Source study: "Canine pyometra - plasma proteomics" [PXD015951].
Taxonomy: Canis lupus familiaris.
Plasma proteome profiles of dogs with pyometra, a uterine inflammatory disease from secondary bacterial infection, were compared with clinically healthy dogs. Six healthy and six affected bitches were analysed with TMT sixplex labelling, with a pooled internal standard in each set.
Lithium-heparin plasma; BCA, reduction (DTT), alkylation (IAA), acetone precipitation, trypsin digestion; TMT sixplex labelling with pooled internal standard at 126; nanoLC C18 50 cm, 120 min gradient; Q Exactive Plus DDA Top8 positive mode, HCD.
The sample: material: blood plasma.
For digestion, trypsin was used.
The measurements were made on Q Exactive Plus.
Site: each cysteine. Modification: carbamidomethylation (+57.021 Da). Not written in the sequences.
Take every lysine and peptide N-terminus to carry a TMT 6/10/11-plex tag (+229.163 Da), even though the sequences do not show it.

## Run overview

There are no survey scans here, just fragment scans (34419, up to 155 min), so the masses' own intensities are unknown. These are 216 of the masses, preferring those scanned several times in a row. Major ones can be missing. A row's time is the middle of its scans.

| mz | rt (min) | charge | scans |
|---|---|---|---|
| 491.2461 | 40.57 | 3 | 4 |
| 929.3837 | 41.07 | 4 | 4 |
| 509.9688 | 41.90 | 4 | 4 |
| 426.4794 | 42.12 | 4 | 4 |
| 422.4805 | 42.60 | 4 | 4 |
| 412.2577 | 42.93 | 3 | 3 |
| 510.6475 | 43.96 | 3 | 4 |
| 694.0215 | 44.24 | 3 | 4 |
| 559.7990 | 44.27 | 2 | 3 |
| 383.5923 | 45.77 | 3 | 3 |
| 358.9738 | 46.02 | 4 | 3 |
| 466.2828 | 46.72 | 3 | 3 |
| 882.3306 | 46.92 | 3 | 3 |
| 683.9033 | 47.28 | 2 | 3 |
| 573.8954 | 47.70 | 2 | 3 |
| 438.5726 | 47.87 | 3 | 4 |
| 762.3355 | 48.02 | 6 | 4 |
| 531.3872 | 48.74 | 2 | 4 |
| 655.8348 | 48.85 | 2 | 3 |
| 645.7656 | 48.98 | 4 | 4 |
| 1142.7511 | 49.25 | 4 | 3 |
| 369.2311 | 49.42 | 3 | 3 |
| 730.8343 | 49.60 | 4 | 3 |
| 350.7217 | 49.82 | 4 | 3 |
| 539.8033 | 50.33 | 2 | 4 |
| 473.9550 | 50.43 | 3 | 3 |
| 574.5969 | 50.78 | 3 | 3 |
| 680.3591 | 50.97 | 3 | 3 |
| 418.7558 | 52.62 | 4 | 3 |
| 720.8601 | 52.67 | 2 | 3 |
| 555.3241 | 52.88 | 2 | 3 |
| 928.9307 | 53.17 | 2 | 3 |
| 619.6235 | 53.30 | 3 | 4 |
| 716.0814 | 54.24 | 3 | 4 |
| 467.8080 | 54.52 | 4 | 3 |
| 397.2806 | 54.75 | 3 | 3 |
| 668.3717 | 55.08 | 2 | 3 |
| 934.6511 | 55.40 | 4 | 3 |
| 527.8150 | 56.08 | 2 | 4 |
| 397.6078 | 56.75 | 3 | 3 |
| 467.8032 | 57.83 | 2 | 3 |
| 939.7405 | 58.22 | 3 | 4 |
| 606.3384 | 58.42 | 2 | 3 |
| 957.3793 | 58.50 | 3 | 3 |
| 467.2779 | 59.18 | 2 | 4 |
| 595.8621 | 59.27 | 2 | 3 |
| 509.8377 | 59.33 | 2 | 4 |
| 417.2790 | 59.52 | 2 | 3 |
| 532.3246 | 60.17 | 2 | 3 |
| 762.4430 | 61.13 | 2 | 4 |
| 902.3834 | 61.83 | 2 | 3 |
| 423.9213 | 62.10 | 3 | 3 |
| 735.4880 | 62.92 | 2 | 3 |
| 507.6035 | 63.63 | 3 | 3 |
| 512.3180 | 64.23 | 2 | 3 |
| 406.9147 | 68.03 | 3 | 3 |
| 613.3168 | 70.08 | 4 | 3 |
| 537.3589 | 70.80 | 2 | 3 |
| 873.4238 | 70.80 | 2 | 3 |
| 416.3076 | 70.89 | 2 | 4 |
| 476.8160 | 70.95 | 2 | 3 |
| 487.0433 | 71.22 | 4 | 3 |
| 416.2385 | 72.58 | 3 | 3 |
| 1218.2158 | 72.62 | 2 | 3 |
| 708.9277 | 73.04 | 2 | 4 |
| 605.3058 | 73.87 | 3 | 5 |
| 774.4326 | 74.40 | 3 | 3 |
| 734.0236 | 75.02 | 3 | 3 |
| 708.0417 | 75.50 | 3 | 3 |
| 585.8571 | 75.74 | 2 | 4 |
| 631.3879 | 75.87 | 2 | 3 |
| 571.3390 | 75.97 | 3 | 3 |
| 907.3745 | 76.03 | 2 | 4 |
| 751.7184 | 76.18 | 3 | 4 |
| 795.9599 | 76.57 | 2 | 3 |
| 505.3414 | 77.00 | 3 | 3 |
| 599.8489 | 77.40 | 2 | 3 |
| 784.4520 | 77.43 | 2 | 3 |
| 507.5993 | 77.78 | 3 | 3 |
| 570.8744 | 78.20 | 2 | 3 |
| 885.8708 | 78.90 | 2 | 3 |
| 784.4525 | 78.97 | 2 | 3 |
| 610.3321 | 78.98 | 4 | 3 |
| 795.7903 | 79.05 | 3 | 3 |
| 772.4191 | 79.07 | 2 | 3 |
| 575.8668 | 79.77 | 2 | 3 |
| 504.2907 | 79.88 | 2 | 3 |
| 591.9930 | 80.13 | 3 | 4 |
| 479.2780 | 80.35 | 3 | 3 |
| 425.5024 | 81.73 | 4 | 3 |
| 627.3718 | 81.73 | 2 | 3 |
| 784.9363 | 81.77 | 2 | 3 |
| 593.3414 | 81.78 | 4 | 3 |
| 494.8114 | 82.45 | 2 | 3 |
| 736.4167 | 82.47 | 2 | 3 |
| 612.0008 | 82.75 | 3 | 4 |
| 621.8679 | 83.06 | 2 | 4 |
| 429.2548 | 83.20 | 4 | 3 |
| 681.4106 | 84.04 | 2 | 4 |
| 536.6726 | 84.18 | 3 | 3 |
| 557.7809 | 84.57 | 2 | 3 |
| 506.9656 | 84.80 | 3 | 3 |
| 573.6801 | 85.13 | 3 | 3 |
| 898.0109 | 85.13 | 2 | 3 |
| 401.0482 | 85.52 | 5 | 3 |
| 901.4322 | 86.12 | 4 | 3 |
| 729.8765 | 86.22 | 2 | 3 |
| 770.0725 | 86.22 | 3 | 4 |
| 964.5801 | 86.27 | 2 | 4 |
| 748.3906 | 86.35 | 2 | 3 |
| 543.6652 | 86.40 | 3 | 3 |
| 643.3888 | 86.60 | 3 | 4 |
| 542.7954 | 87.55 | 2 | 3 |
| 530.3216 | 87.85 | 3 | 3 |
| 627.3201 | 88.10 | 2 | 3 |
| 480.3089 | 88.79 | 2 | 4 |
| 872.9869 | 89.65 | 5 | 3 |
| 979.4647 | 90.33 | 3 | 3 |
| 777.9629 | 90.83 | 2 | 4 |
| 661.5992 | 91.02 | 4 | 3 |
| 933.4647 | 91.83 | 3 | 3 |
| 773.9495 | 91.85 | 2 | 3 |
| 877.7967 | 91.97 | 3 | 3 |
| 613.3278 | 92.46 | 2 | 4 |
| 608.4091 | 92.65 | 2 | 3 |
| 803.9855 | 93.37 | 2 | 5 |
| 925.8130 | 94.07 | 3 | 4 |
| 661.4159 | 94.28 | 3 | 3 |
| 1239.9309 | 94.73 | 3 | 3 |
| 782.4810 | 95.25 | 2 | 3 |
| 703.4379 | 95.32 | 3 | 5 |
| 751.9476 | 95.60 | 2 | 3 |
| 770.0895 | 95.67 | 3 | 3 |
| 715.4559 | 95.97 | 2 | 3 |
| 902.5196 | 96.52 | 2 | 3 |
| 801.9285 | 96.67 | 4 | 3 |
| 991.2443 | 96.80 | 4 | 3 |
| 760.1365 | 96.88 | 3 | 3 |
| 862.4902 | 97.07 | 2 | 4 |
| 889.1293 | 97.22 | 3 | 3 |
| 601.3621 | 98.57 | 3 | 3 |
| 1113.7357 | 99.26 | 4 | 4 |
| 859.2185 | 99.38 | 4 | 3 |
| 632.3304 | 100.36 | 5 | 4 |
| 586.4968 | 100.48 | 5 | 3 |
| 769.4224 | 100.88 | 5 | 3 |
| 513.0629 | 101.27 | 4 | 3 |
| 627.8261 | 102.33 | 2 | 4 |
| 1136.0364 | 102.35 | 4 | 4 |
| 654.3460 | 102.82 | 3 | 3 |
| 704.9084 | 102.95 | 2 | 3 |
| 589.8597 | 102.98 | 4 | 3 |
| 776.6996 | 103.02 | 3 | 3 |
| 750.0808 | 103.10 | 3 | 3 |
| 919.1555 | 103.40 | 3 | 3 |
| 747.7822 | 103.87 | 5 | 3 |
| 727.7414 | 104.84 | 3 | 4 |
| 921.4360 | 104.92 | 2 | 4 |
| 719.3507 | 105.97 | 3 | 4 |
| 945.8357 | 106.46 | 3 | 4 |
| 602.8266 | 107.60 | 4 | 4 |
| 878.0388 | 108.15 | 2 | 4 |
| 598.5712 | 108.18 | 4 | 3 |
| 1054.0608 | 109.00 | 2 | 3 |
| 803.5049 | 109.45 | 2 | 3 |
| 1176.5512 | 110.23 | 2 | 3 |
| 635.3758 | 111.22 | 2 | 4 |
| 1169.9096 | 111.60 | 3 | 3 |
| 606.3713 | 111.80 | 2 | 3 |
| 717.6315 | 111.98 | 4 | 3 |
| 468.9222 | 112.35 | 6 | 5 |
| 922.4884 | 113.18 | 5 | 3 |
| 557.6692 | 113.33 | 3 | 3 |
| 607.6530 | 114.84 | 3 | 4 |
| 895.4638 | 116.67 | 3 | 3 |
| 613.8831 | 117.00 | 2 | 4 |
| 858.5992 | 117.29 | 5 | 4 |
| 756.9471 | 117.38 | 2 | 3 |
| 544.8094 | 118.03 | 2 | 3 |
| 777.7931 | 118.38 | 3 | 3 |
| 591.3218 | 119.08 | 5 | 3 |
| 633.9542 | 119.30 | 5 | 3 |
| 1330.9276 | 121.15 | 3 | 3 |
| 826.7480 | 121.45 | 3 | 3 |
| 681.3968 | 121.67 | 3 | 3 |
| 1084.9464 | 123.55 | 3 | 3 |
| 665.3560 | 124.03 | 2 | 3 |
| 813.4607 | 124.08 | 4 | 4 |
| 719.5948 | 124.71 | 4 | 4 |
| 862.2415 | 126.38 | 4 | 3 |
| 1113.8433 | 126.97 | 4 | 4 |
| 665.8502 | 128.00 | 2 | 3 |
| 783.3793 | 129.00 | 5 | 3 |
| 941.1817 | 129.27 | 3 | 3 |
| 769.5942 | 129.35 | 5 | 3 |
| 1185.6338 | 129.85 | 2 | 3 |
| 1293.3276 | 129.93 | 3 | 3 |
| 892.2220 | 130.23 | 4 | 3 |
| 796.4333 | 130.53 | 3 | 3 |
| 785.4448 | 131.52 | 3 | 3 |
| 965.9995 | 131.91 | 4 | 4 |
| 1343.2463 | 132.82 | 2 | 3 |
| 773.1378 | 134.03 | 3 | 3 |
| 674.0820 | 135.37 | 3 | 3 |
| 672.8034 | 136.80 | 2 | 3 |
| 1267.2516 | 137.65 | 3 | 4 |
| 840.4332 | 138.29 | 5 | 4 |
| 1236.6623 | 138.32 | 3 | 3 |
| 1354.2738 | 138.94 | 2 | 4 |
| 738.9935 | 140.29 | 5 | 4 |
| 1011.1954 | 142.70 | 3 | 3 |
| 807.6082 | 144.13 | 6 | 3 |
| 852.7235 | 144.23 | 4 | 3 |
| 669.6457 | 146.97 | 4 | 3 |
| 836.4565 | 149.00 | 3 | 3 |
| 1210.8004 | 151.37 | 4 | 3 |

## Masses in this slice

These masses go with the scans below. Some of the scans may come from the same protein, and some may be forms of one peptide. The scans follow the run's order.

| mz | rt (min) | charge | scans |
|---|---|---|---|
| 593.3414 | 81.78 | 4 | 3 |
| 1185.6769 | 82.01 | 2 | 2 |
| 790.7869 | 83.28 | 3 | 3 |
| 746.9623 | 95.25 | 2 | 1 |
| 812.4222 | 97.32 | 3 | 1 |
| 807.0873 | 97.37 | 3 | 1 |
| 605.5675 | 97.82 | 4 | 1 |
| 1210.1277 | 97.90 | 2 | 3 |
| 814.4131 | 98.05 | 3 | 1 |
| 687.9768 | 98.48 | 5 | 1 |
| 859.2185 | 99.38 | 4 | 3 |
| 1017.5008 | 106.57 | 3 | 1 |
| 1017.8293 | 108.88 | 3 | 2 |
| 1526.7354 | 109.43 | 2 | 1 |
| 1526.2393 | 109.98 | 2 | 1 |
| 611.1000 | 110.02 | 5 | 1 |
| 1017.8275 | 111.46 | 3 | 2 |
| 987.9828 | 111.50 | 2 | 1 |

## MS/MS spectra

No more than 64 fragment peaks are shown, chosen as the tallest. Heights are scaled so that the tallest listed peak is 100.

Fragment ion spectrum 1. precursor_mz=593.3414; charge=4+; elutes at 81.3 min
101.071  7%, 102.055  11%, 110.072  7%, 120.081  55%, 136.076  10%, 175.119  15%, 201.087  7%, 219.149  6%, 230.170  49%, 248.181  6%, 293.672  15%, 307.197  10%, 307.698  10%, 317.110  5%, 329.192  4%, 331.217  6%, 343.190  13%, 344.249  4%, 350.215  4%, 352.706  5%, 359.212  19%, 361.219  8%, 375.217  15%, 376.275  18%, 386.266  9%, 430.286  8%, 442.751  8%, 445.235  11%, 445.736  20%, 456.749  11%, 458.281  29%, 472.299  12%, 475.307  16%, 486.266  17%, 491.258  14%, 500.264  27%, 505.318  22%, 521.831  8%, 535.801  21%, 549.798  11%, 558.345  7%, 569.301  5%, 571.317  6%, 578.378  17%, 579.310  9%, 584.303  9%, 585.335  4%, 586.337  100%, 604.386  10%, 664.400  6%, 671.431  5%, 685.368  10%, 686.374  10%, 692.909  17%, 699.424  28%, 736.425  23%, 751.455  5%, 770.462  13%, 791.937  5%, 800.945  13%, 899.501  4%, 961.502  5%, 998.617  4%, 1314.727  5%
Annotated peaks:
175.119 y1
293.672 y6²⁺
472.299 y7²⁺
521.831 y8²⁺
578.378 y9²⁺
664.400 y11²⁺
692.909 y12²⁺
736.425 y13²⁺
800.945 y14²⁺
359.212 b1
458.281 b2
586.337 b3
699.424 b4
770.462 b5
899.501 b6
569.301 y6-NH3
791.937 y14-H2O²⁺
331.217 a1
430.286 a2
558.345 a3
671.431 a4
201.087 int(AE)
317.110 int(SGGD)
101.071 Q immonium
102.055 E immonium
230.170 cleaved tag
ID: EVQLAESGGDLVKPGGSLR 0.75

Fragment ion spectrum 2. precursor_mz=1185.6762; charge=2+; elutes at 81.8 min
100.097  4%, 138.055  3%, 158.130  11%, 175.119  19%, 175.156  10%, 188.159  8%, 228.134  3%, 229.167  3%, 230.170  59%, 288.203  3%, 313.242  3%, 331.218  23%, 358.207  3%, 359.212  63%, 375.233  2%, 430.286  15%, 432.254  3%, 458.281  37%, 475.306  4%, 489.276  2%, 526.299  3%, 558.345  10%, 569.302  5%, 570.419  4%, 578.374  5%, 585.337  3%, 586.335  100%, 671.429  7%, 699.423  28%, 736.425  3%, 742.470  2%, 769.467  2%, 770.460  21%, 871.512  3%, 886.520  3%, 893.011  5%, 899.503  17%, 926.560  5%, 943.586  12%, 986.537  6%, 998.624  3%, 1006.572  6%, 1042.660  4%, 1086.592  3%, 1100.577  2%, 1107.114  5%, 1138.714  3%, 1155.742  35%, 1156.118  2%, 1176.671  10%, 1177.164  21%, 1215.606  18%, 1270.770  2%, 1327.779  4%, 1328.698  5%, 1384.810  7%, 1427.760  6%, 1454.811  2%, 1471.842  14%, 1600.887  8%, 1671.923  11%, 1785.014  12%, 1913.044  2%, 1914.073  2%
Annotated peaks:
175.119 y1
288.203 y2
375.233 y3
432.254 y4
489.276 y5
943.586 y7
1042.660 y8
1155.742 y9
578.374 y9²⁺
1270.770 y10
1327.779 y11
1384.810 y12
1471.842 y13
736.425 y13²⁺
1600.887 y14
1671.923 y15
1006.572 y18²⁺
359.212 b1
458.281 b2
586.335 b3
699.423 b4
770.460 b5
899.503 b6
986.537 b7
1100.577 b9
1215.606 b10
1328.698 b11
1427.760 b12
1785.014 b13
893.011 b13²⁺
358.207 y3-NH3
926.560 y7-NH3
1138.714 y9-NH3
1454.811 y13-NH3
331.218 a1
430.286 a2
558.345 a3
671.429 a4
742.470 a5
871.512 a6
1176.671 precursor-H2O²⁺
1177.164 precursor-NH3²⁺
228.134 int(VQ)
570.419 int(LVK)
230.170 cleaved tag
ID: EVQLAESGGDLVKPGGSLR 0.75

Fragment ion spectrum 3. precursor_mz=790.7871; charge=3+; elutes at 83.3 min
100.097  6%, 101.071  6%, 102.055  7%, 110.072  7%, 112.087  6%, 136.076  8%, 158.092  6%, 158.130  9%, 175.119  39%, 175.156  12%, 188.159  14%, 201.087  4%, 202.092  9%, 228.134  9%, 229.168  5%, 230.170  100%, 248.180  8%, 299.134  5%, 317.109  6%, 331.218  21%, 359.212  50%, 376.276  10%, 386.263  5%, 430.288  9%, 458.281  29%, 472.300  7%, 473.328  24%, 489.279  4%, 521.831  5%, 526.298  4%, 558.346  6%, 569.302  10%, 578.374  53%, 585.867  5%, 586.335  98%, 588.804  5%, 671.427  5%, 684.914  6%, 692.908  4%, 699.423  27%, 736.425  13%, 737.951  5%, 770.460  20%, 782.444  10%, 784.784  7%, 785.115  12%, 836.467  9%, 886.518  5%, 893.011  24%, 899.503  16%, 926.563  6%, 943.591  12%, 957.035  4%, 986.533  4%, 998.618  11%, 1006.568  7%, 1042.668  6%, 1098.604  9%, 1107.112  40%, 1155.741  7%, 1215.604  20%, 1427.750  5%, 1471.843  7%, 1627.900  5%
Annotated peaks:
175.119 y1
489.279 y5
943.591 y7
472.300 y7²⁺
521.831 y8²⁺
1155.741 y9
578.374 y9²⁺
692.908 y12²⁺
1471.843 y13
736.425 y13²⁺
836.467 y15²⁺
957.035 y17²⁺
1006.568 y18²⁺
359.212 b1
458.281 b2
586.335 b3
699.423 b4
770.460 b5
899.503 b6
986.533 b7
1215.604 b10
1427.750 b12
893.011 b13²⁺
158.092 y1-NH3
926.563 y7-NH3
331.218 a1
430.288 a2
558.346 a3
671.427 a4
784.784 precursor-H2O³⁺
785.115 precursor-NH3³⁺
201.087 int(AE)
228.134 int(VQ)
299.134 int(PGGS)
317.109 int(SGGD)
101.071 Q immonium
102.055 E immonium
112.087 R-NH3 immonium
230.170 cleaved tag
ID: EVQLAESGGDLVKPGGSLR 0.75

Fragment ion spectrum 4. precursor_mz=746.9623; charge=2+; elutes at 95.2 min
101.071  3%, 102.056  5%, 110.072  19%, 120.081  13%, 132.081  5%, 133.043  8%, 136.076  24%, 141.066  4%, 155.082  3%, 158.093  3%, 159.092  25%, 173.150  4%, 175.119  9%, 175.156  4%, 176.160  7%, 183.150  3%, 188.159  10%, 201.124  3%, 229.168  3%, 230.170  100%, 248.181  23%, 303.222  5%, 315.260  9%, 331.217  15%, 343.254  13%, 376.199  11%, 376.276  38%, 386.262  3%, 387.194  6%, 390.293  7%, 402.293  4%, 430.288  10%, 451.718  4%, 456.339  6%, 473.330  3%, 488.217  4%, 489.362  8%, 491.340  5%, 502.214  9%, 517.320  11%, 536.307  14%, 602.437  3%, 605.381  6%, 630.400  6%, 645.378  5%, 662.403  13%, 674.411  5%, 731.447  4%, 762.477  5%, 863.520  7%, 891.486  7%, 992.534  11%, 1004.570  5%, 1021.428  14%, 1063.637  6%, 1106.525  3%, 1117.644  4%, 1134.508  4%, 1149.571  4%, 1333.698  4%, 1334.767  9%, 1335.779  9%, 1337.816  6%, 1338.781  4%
Annotated peaks:
376.276 y1
489.362 y2
602.437 y3
762.477 y4
863.520 y5
1063.637 y7
331.217 b1
430.288 b2
517.320 b3
630.400 b4
731.447 b5
891.486 b6
1004.570 b7
1117.644 b8
303.222 a1
402.293 a2
133.043 C(cam) immonium
230.170 cleaved tag
ID: TVSLTCLIK 0.50; TVSITCLIK 0.50
From: Ig-like domain-containing protein (A0A8C0Q6U1)

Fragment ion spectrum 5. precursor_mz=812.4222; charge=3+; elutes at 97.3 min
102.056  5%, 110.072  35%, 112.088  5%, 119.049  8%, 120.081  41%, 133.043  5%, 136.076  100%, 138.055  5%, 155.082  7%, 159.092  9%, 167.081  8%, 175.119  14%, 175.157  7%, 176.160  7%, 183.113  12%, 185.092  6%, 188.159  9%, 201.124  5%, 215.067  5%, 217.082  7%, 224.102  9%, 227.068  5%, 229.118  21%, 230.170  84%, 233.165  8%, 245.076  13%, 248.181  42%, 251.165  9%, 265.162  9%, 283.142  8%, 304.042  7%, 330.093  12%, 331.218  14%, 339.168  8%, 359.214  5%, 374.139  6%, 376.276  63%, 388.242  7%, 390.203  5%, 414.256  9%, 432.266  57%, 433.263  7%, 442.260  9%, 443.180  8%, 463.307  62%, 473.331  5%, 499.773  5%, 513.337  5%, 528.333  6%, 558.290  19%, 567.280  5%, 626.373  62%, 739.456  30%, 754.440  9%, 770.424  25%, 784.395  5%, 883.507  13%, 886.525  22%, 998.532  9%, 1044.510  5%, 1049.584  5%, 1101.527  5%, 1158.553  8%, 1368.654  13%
Annotated peaks:
376.276 y1
463.307 y2
626.373 y3
739.456 y4
886.525 y5
1049.584 y6
331.218 b1
432.266 b2
770.424 b5
883.507 b6
998.532 b7
1044.510 y16-NH3²⁺
414.256 b2-H2O
1368.654 b11-H2O
201.124 int(LD-CO)
217.082 int(DE-CO)
227.068 int(DE-H2O)
229.118 int(LD)
245.076 int(DE)
339.168 int(PP(ox)Q)
567.280 int(PP(ox)QLD)
102.056 E immonium
120.081 F immonium
136.076 Y immonium
230.170 cleaved tag
ID: TTPP(ox)QLDEDGSYFLYSK 0.50; TTP(ox)PQLDEDGSYFLYSK 0.20
From: Ig-like domain-containing protein (A0A8C0Q6U1), if the peptide is right

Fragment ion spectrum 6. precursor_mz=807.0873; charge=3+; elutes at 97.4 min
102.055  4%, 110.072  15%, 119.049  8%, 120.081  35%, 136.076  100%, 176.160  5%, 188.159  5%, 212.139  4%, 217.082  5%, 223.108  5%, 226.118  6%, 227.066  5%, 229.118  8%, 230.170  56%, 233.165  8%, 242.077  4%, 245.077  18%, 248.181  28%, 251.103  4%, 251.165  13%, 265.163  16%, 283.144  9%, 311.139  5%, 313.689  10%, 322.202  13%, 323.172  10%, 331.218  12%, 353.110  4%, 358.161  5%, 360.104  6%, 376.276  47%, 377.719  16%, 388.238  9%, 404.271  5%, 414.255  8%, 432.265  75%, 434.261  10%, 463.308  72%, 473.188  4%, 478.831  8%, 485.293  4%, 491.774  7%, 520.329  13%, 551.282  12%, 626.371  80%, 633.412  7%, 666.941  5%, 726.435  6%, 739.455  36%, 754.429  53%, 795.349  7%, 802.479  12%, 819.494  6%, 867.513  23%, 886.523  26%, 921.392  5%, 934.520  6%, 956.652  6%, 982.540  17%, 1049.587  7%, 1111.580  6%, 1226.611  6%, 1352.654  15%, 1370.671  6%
Annotated peaks:
376.276 y1
463.308 y2
313.689 y3²⁺
739.455 y4
886.523 y5
1049.587 y6
331.218 b1
432.265 b2
626.371 b4
754.429 b5
867.513 b6
982.540 b7
1111.580 b8
1226.611 b9
1370.671 b11
414.255 b2-H2O
1352.654 b11-H2O
404.271 a2
726.435 a5
217.082 int(DE-CO)
223.108 int(SY-CO)
226.118 int(PQ)
227.066 int(DE-H2O)
229.118 int(LD)
245.077 int(DE)
251.103 int(SY)
283.144 int(YF-CO)
311.139 int(YF)
323.172 int(PPQ)
358.161 int(LDE)
360.104 int(DED)
473.188 int(LDED)
551.282 int(PPQLD)
102.055 E immonium
120.081 F immonium
136.076 Y immonium
230.170 cleaved tag
ID: TTPPQLDEDGSYFLYSK 0.99
From: Ig-like domain-containing protein (A0A8C0Q6U1)

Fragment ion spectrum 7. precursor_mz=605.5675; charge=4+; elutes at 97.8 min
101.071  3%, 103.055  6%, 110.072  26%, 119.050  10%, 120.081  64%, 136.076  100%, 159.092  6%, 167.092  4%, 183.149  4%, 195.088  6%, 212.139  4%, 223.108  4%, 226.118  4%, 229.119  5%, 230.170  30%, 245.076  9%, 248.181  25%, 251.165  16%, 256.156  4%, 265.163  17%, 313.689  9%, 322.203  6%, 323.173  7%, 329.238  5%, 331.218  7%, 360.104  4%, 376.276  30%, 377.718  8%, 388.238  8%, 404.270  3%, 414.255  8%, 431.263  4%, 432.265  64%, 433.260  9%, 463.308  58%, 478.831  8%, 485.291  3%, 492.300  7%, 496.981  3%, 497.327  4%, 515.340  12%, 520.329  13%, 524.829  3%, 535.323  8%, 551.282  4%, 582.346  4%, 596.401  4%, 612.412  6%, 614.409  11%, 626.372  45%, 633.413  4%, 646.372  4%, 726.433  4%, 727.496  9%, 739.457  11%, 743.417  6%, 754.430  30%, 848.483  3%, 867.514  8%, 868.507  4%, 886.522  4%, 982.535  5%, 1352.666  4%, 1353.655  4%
The same neutral mass as scan 6, in a different charge state and at about the same time. The peaks in common include scan 6's b5, b6, b7, y1, y2, y3²⁺, y4 and y5.
Annotated peaks:
376.276 y1
463.308 y2
313.689 y3²⁺
739.457 y4
886.522 y5
331.218 b1
432.265 b2
626.372 b4
754.430 b5
867.514 b6
982.535 b7
868.507 y5-H2O
414.255 b2-H2O
404.270 a2
726.433 a5
226.118 int(PQ)
229.119 int(LD)
245.076 int(DE)
323.173 int(PPQ)
360.104 int(DED)
551.282 int(PPQLD)
101.071 Q immonium
120.081 F immonium
136.076 Y immonium
230.170 cleaved tag
ID: TTPPQLDEDGSYFLYSK 0.99
From: Ig-like domain-containing protein (A0A8C0Q6U1)

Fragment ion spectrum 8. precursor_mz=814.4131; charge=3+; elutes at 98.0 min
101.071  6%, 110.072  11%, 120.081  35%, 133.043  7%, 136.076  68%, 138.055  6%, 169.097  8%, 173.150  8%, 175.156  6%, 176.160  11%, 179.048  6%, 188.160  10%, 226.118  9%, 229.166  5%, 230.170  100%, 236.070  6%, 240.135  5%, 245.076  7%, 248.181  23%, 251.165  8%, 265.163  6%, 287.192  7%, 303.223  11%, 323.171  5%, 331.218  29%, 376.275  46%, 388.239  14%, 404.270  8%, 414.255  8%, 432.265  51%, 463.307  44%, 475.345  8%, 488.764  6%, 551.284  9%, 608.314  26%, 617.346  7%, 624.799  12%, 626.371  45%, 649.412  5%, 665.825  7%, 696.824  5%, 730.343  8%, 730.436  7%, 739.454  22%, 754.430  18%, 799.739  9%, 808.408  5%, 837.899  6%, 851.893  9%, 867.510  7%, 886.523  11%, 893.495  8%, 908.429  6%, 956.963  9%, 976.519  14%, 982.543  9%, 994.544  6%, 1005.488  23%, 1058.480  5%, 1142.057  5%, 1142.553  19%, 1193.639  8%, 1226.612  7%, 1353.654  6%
Against scan 7, the neutral mass is about 21.98 Da heavier. Shared peaks include that scan's b4, b5, b6, b7, y1, y2, y4 and y5.
Annotated peaks:
376.275 y1
463.307 y2
739.454 y4
886.523 y5
1193.639 y8
665.825 y9²⁺
730.343 y10²⁺
908.429 y13²⁺
956.963 y14²⁺
1005.488 y15²⁺
331.218 b1
432.265 b2
626.371 b4
754.430 b5
867.510 b6
982.543 b7
414.255 b2-H2O
303.223 a1
404.270 a2
808.408 precursor-H2O³⁺
226.118 int(PQ)
245.076 int(DE)
323.171 int(PPQ)
551.284 int(PPQLD)
101.071 Q immonium
120.081 F immonium
136.076 Y immonium
230.170 cleaved tag
ID: TTPPQLDEDGSYFLYSK plus a sodium ion in place of a proton (+21.982 Da), site not determined 0.90
From: Ig-like domain-containing protein (A0A8C0Q6U1)

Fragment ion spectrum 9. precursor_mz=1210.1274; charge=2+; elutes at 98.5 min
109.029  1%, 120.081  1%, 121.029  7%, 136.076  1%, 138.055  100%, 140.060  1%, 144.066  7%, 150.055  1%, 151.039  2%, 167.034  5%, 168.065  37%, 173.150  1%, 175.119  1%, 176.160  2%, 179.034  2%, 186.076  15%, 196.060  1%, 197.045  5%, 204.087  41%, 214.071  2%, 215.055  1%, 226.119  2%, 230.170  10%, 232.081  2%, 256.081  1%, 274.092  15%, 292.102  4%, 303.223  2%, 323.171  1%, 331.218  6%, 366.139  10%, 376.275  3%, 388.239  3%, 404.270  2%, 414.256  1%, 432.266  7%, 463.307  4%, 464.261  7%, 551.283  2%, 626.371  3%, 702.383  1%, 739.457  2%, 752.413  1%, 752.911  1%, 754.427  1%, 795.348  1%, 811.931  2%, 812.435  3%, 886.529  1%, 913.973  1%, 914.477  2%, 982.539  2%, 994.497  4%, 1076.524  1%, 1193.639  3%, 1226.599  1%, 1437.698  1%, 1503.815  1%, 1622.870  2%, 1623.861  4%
Same neutral mass as scan 6, at another charge. The peaks in common include that scan's b4, b5, b7, b9, y1, y2, y4 and y5.
Annotated peaks:
376.275 y1
463.307 y2
739.457 y4
886.529 y5
1193.639 y8
1437.698 y10
994.497 y15²⁺
331.218 b1
432.266 b2
626.371 b4
754.427 b5
982.539 b7
1226.599 b9
414.256 b2-H2O
303.223 a1
404.270 a2
120.081 F immonium
136.076 Y immonium
230.170 cleaved tag
ID: TTPPQLDEDGSYFLYSK 0.90
From: Ig-like domain-containing protein (A0A8C0Q6U1)

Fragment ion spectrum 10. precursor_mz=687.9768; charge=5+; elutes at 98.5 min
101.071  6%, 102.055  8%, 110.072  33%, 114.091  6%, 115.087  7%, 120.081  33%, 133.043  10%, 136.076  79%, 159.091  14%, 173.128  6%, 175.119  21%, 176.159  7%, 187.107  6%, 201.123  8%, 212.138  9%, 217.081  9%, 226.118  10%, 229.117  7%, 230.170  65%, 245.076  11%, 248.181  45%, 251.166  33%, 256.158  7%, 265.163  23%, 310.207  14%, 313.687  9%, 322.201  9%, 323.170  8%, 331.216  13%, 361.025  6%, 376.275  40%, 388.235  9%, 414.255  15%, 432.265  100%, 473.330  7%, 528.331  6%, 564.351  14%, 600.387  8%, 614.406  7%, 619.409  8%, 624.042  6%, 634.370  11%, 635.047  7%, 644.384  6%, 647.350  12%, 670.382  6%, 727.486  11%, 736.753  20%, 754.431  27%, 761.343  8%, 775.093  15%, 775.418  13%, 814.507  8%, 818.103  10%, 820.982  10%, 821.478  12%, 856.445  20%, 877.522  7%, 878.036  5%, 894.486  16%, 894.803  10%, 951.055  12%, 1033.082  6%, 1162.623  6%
Annotated peaks:
175.119 y1
619.409 y3
310.207 y3²⁺
820.982 y10²⁺
877.522 y11²⁺
951.055 y12²⁺
634.370 y12³⁺
736.753 y15³⁺
775.093 y16³⁺
818.103 y17³⁺
856.445 y18³⁺
331.216 b1
432.265 b2
754.431 b5
414.255 b2-H2O
173.128 int(LS-CO)
187.107 int(SV)
201.123 int(LS)
217.081 int(DE-CO)
226.118 int(PQ)
229.117 int(LD)
245.076 int(DE)
323.170 int(PPQ)
101.071 Q immonium
102.055 E immonium
120.081 F immonium
136.076 Y immonium
230.170 cleaved tag
821.478 y10²⁺+i
ID: TTPPQLDEDGSYFLYSKLSVDKSR with an M+2 precursor 0.99
From: Ig-like domain-containing protein (A0A8C0Q6U1)

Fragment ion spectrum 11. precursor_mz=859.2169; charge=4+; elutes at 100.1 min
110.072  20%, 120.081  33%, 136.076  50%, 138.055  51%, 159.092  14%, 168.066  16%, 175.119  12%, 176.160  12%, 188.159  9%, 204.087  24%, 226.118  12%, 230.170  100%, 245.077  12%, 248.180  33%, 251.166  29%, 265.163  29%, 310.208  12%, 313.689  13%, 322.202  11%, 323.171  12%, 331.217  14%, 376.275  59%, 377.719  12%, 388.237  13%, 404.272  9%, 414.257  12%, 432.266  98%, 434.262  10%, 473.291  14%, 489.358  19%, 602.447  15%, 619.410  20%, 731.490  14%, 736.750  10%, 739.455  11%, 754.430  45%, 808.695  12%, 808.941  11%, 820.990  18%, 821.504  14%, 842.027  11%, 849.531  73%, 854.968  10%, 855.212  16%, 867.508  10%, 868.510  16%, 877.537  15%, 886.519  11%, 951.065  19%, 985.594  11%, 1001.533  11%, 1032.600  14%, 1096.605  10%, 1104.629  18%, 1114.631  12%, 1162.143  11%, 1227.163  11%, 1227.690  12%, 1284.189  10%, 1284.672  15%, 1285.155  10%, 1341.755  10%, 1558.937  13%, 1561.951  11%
Against scan 7, this peptide measures about 1014.60 Da heavier. Recurring here: that scan's b1, b2, b5 and b6. Shifted by that mass, divided by the ion's charge: that scan's y3²⁺ to 820.990 (y10²⁺ here).
Annotated peaks:
175.119 y1
619.410 y3
310.208 y3²⁺
739.455 y9²⁺
820.990 y10²⁺
877.537 y11²⁺
951.065 y12²⁺
1032.600 y13²⁺
1104.629 y15²⁺
736.750 y15³⁺
1162.143 y16²⁺
1001.533 y22³⁺
331.217 b1
432.266 b2
754.430 b5
867.508 b6
414.257 b2-H2O
404.272 a2
854.968 precursor-NH3⁴⁺
323.171 int(PPQ)
120.081 F immonium
136.076 Y immonium
230.170 cleaved tag
855.212 precursor-NH3⁴⁺+i
ID: TTPPQLDEDGSYFLYSKLSVDKSR 0.99
From: Ig-like domain-containing protein (A0A8C0Q6U1)

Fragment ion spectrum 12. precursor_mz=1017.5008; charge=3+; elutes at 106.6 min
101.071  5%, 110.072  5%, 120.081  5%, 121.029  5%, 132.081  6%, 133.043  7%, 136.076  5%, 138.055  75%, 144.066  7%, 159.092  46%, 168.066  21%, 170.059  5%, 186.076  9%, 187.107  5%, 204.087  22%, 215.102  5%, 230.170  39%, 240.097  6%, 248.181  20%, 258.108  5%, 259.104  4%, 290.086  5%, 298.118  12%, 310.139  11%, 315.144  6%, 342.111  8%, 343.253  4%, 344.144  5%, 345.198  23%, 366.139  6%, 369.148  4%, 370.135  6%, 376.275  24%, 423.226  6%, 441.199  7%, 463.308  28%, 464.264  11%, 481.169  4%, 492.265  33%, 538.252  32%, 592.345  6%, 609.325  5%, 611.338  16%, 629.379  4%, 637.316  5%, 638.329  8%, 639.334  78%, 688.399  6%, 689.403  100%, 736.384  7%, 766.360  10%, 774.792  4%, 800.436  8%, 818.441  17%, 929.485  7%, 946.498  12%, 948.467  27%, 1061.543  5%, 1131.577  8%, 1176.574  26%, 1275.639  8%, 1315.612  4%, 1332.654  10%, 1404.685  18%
Annotated peaks:
376.275 y1
463.308 y2
592.345 y3
689.403 y4
818.441 y5
946.498 y6
1131.577 y8
1332.654 y10
345.198 b1
492.265 b2
639.334 b3
736.384 b4
948.467 b6
1061.543 b7
1176.574 b8
1275.639 b9
1404.685 b10
800.436 y5-H2O
929.485 y6-NH3
1315.612 y10-NH3
464.264 a2
611.338 a3
187.107 int(DV-CO)
215.102 int(DV)
240.097 int(QE-H2O)
258.108 int(QE)
259.104 int(SNG)
310.139 int(PPD)
315.144 int(WQ)
344.144 int(DID)
441.199 int(PDID)
538.252 int(PPDID)
637.316 int(PPDIDV)
101.071 Q immonium
120.081 F immonium
159.092 W immonium
230.170 cleaved tag
ID: DFFPPDIDVEWQSNGQQEPESK 0.99
From: Ig-like domain-containing protein (A0A8C0Q6U1)

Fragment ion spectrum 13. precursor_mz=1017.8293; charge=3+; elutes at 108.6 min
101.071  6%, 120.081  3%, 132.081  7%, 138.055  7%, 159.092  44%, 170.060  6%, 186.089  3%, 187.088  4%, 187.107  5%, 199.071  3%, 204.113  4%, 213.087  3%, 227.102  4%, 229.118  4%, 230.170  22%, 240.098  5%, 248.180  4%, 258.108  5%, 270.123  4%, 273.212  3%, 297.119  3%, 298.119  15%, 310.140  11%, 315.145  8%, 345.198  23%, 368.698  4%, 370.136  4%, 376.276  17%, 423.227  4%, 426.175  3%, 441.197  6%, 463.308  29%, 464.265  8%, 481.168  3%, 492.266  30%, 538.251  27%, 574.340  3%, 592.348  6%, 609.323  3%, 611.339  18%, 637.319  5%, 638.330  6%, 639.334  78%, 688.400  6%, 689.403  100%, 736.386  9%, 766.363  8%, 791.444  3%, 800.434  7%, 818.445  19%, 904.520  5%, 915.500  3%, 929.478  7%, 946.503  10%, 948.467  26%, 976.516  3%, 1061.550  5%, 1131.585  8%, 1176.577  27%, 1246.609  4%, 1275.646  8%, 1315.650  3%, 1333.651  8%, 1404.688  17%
Relative to scan 12, this peptide measures about 0.99 Da heavier. Recurring here: scan 12's b10, y1, y2, y3, y4, y5, y6 and y8. Shifted by that mass: that scan's y10 to 1333.651.
Annotated peaks:
376.276 y1
463.308 y2
592.348 y3
689.403 y4
818.445 y5
946.503 y6
1131.585 y8
1246.609 y9
1333.651 y10
345.198 b1
492.266 b2
639.334 b3
736.386 b4
948.467 b6
1061.550 b7
1176.577 b8
1275.646 b9
1404.688 b10
574.340 y3-H2O
800.434 y5-H2O
929.478 y6-NH3
611.339 a3
186.089 int(GQ)
213.087 int(PD)
227.102 int(EP)
229.118 int(DI)
240.098 int(QE-H2O)
258.108 int(QE)
310.140 int(PPD)
315.145 int(WQ)
441.197 int(PDID)
538.251 int(PPDID)
637.319 int(PPDIDV)
101.071 Q immonium
120.081 F immonium
159.092 W immonium
230.170 cleaved tag
ID: DFFPPDIDVEWQSN(deam)GQQEPESK 0.99
From: Ig-like domain-containing protein (A0A8C0Q6U1)

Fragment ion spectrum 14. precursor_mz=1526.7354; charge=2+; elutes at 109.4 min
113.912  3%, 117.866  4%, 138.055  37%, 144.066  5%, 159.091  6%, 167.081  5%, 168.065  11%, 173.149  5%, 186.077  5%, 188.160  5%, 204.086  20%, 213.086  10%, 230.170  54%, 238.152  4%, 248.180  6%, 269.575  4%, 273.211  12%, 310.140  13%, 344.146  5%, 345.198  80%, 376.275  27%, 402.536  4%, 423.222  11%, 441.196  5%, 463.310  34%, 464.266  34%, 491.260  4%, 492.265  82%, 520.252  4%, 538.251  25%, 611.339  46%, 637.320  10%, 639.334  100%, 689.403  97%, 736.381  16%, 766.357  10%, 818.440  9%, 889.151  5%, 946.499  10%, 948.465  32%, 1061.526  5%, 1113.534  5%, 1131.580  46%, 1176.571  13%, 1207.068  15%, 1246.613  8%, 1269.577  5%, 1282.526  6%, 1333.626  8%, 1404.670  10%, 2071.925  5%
Annotated peaks:
376.275 y1
463.310 y2
689.403 y4
818.440 y5
946.499 y6
1131.580 y8
1246.613 y9
1333.626 y10
1207.068 y19²⁺
345.198 b1
492.265 b2
639.334 b3
736.381 b4
948.465 b6
1176.571 b8
1404.670 b10
464.266 a2
611.339 a3
213.086 int(PD)
310.140 int(PPD)
344.146 int(DID)
423.222 int(PPDI)
441.196 int(PDID)
538.251 int(PPDID)
637.320 int(PPDIDV)
159.091 W immonium
230.170 cleaved tag
ID: DFFPPDIDVEWQSN(deam)GQQEPESK with an M+1 precursor 0.90
From: Ig-like domain-containing protein (A0A8C0Q6U1)

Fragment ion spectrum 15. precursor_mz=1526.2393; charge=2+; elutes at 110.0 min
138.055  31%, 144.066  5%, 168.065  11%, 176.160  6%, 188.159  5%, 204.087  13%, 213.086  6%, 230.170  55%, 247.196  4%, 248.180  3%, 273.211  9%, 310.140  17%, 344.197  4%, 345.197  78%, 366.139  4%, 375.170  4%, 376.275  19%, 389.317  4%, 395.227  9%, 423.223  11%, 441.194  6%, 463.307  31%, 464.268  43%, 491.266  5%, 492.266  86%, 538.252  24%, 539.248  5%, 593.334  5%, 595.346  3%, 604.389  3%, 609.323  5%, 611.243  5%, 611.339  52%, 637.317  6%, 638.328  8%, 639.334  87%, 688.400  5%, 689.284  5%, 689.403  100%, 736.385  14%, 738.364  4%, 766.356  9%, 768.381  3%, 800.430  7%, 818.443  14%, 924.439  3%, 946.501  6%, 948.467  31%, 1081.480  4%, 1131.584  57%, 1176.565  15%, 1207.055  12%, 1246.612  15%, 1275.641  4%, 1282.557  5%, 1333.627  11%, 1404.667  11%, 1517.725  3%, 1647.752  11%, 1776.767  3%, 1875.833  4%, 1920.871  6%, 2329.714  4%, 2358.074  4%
The same neutral mass as scan 13, in a different charge state. The peaks in common include that scan's y1, y2, y4, y5, y6, y8, y9 and y10.
Annotated peaks:
376.275 y1
463.307 y2
689.403 y4
818.443 y5
946.501 y6
1131.584 y8
1246.612 y9
1333.627 y10
1207.055 y19²⁺
345.197 b1
492.266 b2
639.334 b3
736.385 b4
948.467 b6
1176.565 b8
1275.641 b9
1404.667 b10
1920.871 b14
800.430 y5-H2O
464.268 a2
611.339 a3
1517.725 precursor-NH3²⁺
213.086 int(PD)
310.140 int(PPD)
423.223 int(PPDI)
441.194 int(PDID)
538.252 int(PPDID)
637.317 int(PPDIDV)
230.170 cleaved tag
ID: DFFPPDIDVEWQSN(deam)GQQEPESK 0.99
From: Ig-like domain-containing protein (A0A8C0Q6U1)

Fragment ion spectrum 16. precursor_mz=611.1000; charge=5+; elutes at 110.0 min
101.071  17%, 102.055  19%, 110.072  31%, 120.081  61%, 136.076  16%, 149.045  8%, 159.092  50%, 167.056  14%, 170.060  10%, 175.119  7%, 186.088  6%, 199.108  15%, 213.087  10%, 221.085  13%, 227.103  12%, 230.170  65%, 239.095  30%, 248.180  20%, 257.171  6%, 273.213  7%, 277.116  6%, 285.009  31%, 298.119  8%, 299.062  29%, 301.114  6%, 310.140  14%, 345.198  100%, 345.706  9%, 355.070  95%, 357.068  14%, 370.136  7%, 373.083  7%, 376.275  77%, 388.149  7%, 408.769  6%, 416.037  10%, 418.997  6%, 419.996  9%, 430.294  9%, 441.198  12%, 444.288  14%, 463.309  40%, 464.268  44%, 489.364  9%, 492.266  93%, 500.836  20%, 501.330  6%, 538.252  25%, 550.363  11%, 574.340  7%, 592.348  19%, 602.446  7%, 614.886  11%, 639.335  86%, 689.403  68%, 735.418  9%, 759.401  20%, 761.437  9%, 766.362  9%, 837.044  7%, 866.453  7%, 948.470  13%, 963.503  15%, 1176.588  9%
Same neutral mass as scan 15, at another charge and at about the same time. Shared peaks include that scan's b1, b2, b3, b6, b8, y1, y2 and y4.
Annotated peaks:
376.275 y1
463.309 y2
592.348 y3
689.403 y4
345.198 b1
492.266 b2
639.335 b3
948.470 b6
1176.588 b8
574.340 y3-H2O
464.268 a2
186.088 int(GQ)
199.108 int(EP-CO)
213.087 int(PD)
227.103 int(EP)
301.114 int(N(deam)GQ)
310.140 int(PPD)
388.149 int(QSN(deam)G)
441.198 int(PDID)
538.252 int(PPDID)
101.071 Q immonium
102.055 E immonium
120.081 F immonium
159.092 W immonium
230.170 cleaved tag
ID: DFFPPDIDVEWQSN(deam)GQQEPESK 0.75
From: Ig-like domain-containing protein (A0A8C0Q6U1), if the peptide is right

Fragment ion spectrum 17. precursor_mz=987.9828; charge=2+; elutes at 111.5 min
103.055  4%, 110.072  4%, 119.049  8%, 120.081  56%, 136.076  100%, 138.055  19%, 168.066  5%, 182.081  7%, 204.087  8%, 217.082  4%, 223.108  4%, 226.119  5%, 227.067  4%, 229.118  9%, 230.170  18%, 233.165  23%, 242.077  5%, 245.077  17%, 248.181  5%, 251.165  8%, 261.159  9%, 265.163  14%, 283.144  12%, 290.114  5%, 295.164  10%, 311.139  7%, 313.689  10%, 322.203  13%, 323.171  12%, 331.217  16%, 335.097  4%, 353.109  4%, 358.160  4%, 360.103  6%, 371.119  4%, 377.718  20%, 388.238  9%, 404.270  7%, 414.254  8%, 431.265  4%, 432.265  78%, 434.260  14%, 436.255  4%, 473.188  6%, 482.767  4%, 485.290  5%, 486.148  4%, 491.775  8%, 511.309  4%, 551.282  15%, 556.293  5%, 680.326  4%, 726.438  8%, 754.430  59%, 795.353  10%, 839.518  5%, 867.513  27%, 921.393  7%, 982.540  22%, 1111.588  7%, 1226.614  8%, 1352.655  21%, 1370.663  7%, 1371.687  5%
Relative to scan 6, the neutral mass is about 444.29 Da lighter. Shared peaks include that scan's b1, b2, b5, b6, b7, b8, b9 and b11. Shifted by that mass: scan 6's y4 to 295.164 (y2 here).
Annotated peaks:
182.081 y1
295.164 y2
331.217 b1
432.265 b2
754.430 b5
867.513 b6
982.540 b7
1111.588 b8
1226.614 b9
1370.663 b11
414.254 b2-H2O
511.309 b3-H2O
1352.655 b11-H2O
404.270 a2
726.438 a5
839.518 a6
217.082 int(DE-CO)
226.119 int(PQ)
227.067 int(DE-H2O)
229.118 int(LD)
233.165 int(FL-CO)
245.077 int(DE)
261.159 int(FL)
283.144 int(YF-CO)
311.139 int(YF)
323.171 int(PPQ)
358.160 int(LDE)
360.103 int(DED)
436.255 int(PPQL)
473.188 int(LDED)
551.282 int(PPQLD)
680.326 int(PPQLDE)
120.081 F immonium
136.076 Y immonium
230.170 cleaved tag
ID: TTPPQLDEDGSYFLY 0.99
From: Ig-like domain-containing protein (A0A8C0Q6U1)

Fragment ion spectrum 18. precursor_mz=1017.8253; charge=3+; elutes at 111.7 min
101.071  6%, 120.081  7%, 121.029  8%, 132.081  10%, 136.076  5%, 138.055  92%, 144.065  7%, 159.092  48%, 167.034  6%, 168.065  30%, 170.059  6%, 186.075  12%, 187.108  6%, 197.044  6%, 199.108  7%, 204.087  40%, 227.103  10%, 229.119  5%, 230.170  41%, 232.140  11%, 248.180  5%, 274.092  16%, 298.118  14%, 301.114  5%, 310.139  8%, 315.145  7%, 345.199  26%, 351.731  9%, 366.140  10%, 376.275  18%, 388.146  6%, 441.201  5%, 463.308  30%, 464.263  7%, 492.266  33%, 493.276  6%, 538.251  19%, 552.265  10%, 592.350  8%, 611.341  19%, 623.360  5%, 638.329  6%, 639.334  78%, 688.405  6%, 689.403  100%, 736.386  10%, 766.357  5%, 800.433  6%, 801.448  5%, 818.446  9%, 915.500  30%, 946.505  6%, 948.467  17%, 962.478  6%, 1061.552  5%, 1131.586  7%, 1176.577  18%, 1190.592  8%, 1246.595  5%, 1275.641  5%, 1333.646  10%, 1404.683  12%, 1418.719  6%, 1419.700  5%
The same neutral mass as scan 15, in a different charge state, but 2 min later. Recurring here: scan 15's b10, y1, y2, y4, y5, y6, y8 and y10.
Annotated peaks:
376.275 y1
463.308 y2
592.350 y3
689.403 y4
818.446 y5
946.505 y6
1131.586 y8
1333.646 y10
345.199 b1
492.266 b2
639.334 b3
736.386 b4
948.467 b6
1061.552 b7
1176.577 b8
1275.641 b9
1404.683 b10
800.433 y5-H2O
611.341 a3
199.108 int(EP-CO)
227.103 int(EP)
229.119 int(DI)
301.114 int(N(deam)GQ)
310.139 int(PPD)
315.145 int(WQ)
388.146 int(QSN(deam)G)
441.201 int(PDID)
538.251 int(PPDID)
101.071 Q immonium
120.081 F immonium
159.092 W immonium
230.170 cleaved tag
ID: DFFPPDIDVEWQSN(deam)GQQEPESK 0.99
From: Ig-like domain-containing protein (A0A8C0Q6U1)

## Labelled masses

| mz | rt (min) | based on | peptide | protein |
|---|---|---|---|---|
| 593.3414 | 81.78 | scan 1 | EVQLAESGGDLVKPGGSLR (uncertain) | - |
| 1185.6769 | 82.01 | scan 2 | EVQLAESGGDLVKPGGSLR (uncertain) | - |
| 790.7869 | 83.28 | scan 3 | EVQLAESGGDLVKPGGSLR (uncertain) | - |
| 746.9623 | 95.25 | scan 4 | TVSLTCLIK (I or L uncertain) | Ig-like domain-containing protein (A0A8C0Q6U1) |
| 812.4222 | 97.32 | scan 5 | TTPP(ox)QLDEDGSYFLYSK (uncertain) | Ig-like domain-containing protein (A0A8C0Q6U1), if the peptide is right |
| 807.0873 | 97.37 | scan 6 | TTPPQLDEDGSYFLYSK | Ig-like domain-containing protein (A0A8C0Q6U1) |
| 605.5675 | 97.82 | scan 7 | TTPPQLDEDGSYFLYSK | Ig-like domain-containing protein (A0A8C0Q6U1) |
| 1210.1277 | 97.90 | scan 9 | TTPPQLDEDGSYFLYSK | Ig-like domain-containing protein (A0A8C0Q6U1) |
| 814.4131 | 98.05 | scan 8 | TTPPQLDEDGSYFLYSK with a sodium ion in place of a proton (+21.982 Da) (unlocalised) | Ig-like domain-containing protein (A0A8C0Q6U1) |
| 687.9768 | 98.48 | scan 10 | TTPPQLDEDGSYFLYSKLSVDKSR with an M+2 precursor | Ig-like domain-containing protein (A0A8C0Q6U1) |
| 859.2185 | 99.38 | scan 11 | TTPPQLDEDGSYFLYSKLSVDKSR | Ig-like domain-containing protein (A0A8C0Q6U1) |
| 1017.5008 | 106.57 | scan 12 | DFFPPDIDVEWQSNGQQEPESK | Ig-like domain-containing protein (A0A8C0Q6U1) |
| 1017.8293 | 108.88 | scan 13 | DFFPPDIDVEWQSN(deam)GQQEPESK | Ig-like domain-containing protein (A0A8C0Q6U1) |
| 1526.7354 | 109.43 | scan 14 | DFFPPDIDVEWQSN(deam)GQQEPESK with an M+1 precursor | Ig-like domain-containing protein (A0A8C0Q6U1) |
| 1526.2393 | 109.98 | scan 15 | DFFPPDIDVEWQSN(deam)GQQEPESK | Ig-like domain-containing protein (A0A8C0Q6U1) |
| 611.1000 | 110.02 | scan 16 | DFFPPDIDVEWQSN(deam)GQQEPESK (uncertain) | Ig-like domain-containing protein (A0A8C0Q6U1), if the peptide is right |
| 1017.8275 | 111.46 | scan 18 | DFFPPDIDVEWQSN(deam)GQQEPESK | Ig-like domain-containing protein (A0A8C0Q6U1) |
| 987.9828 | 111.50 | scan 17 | TTPPQLDEDGSYFLY | Ig-like domain-containing protein (A0A8C0Q6U1) |

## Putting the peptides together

- Scans 4, 6, 7, 8, 9, 10, 11, 12, 13, 14, 15, 17 and 18: 5 peptides of Ig-like domain-containing protein (A0A8C0Q6U1). These scans cover residues 386-416 and 419-442 of its 473 residues. Scans 5 and 16 may belong here too.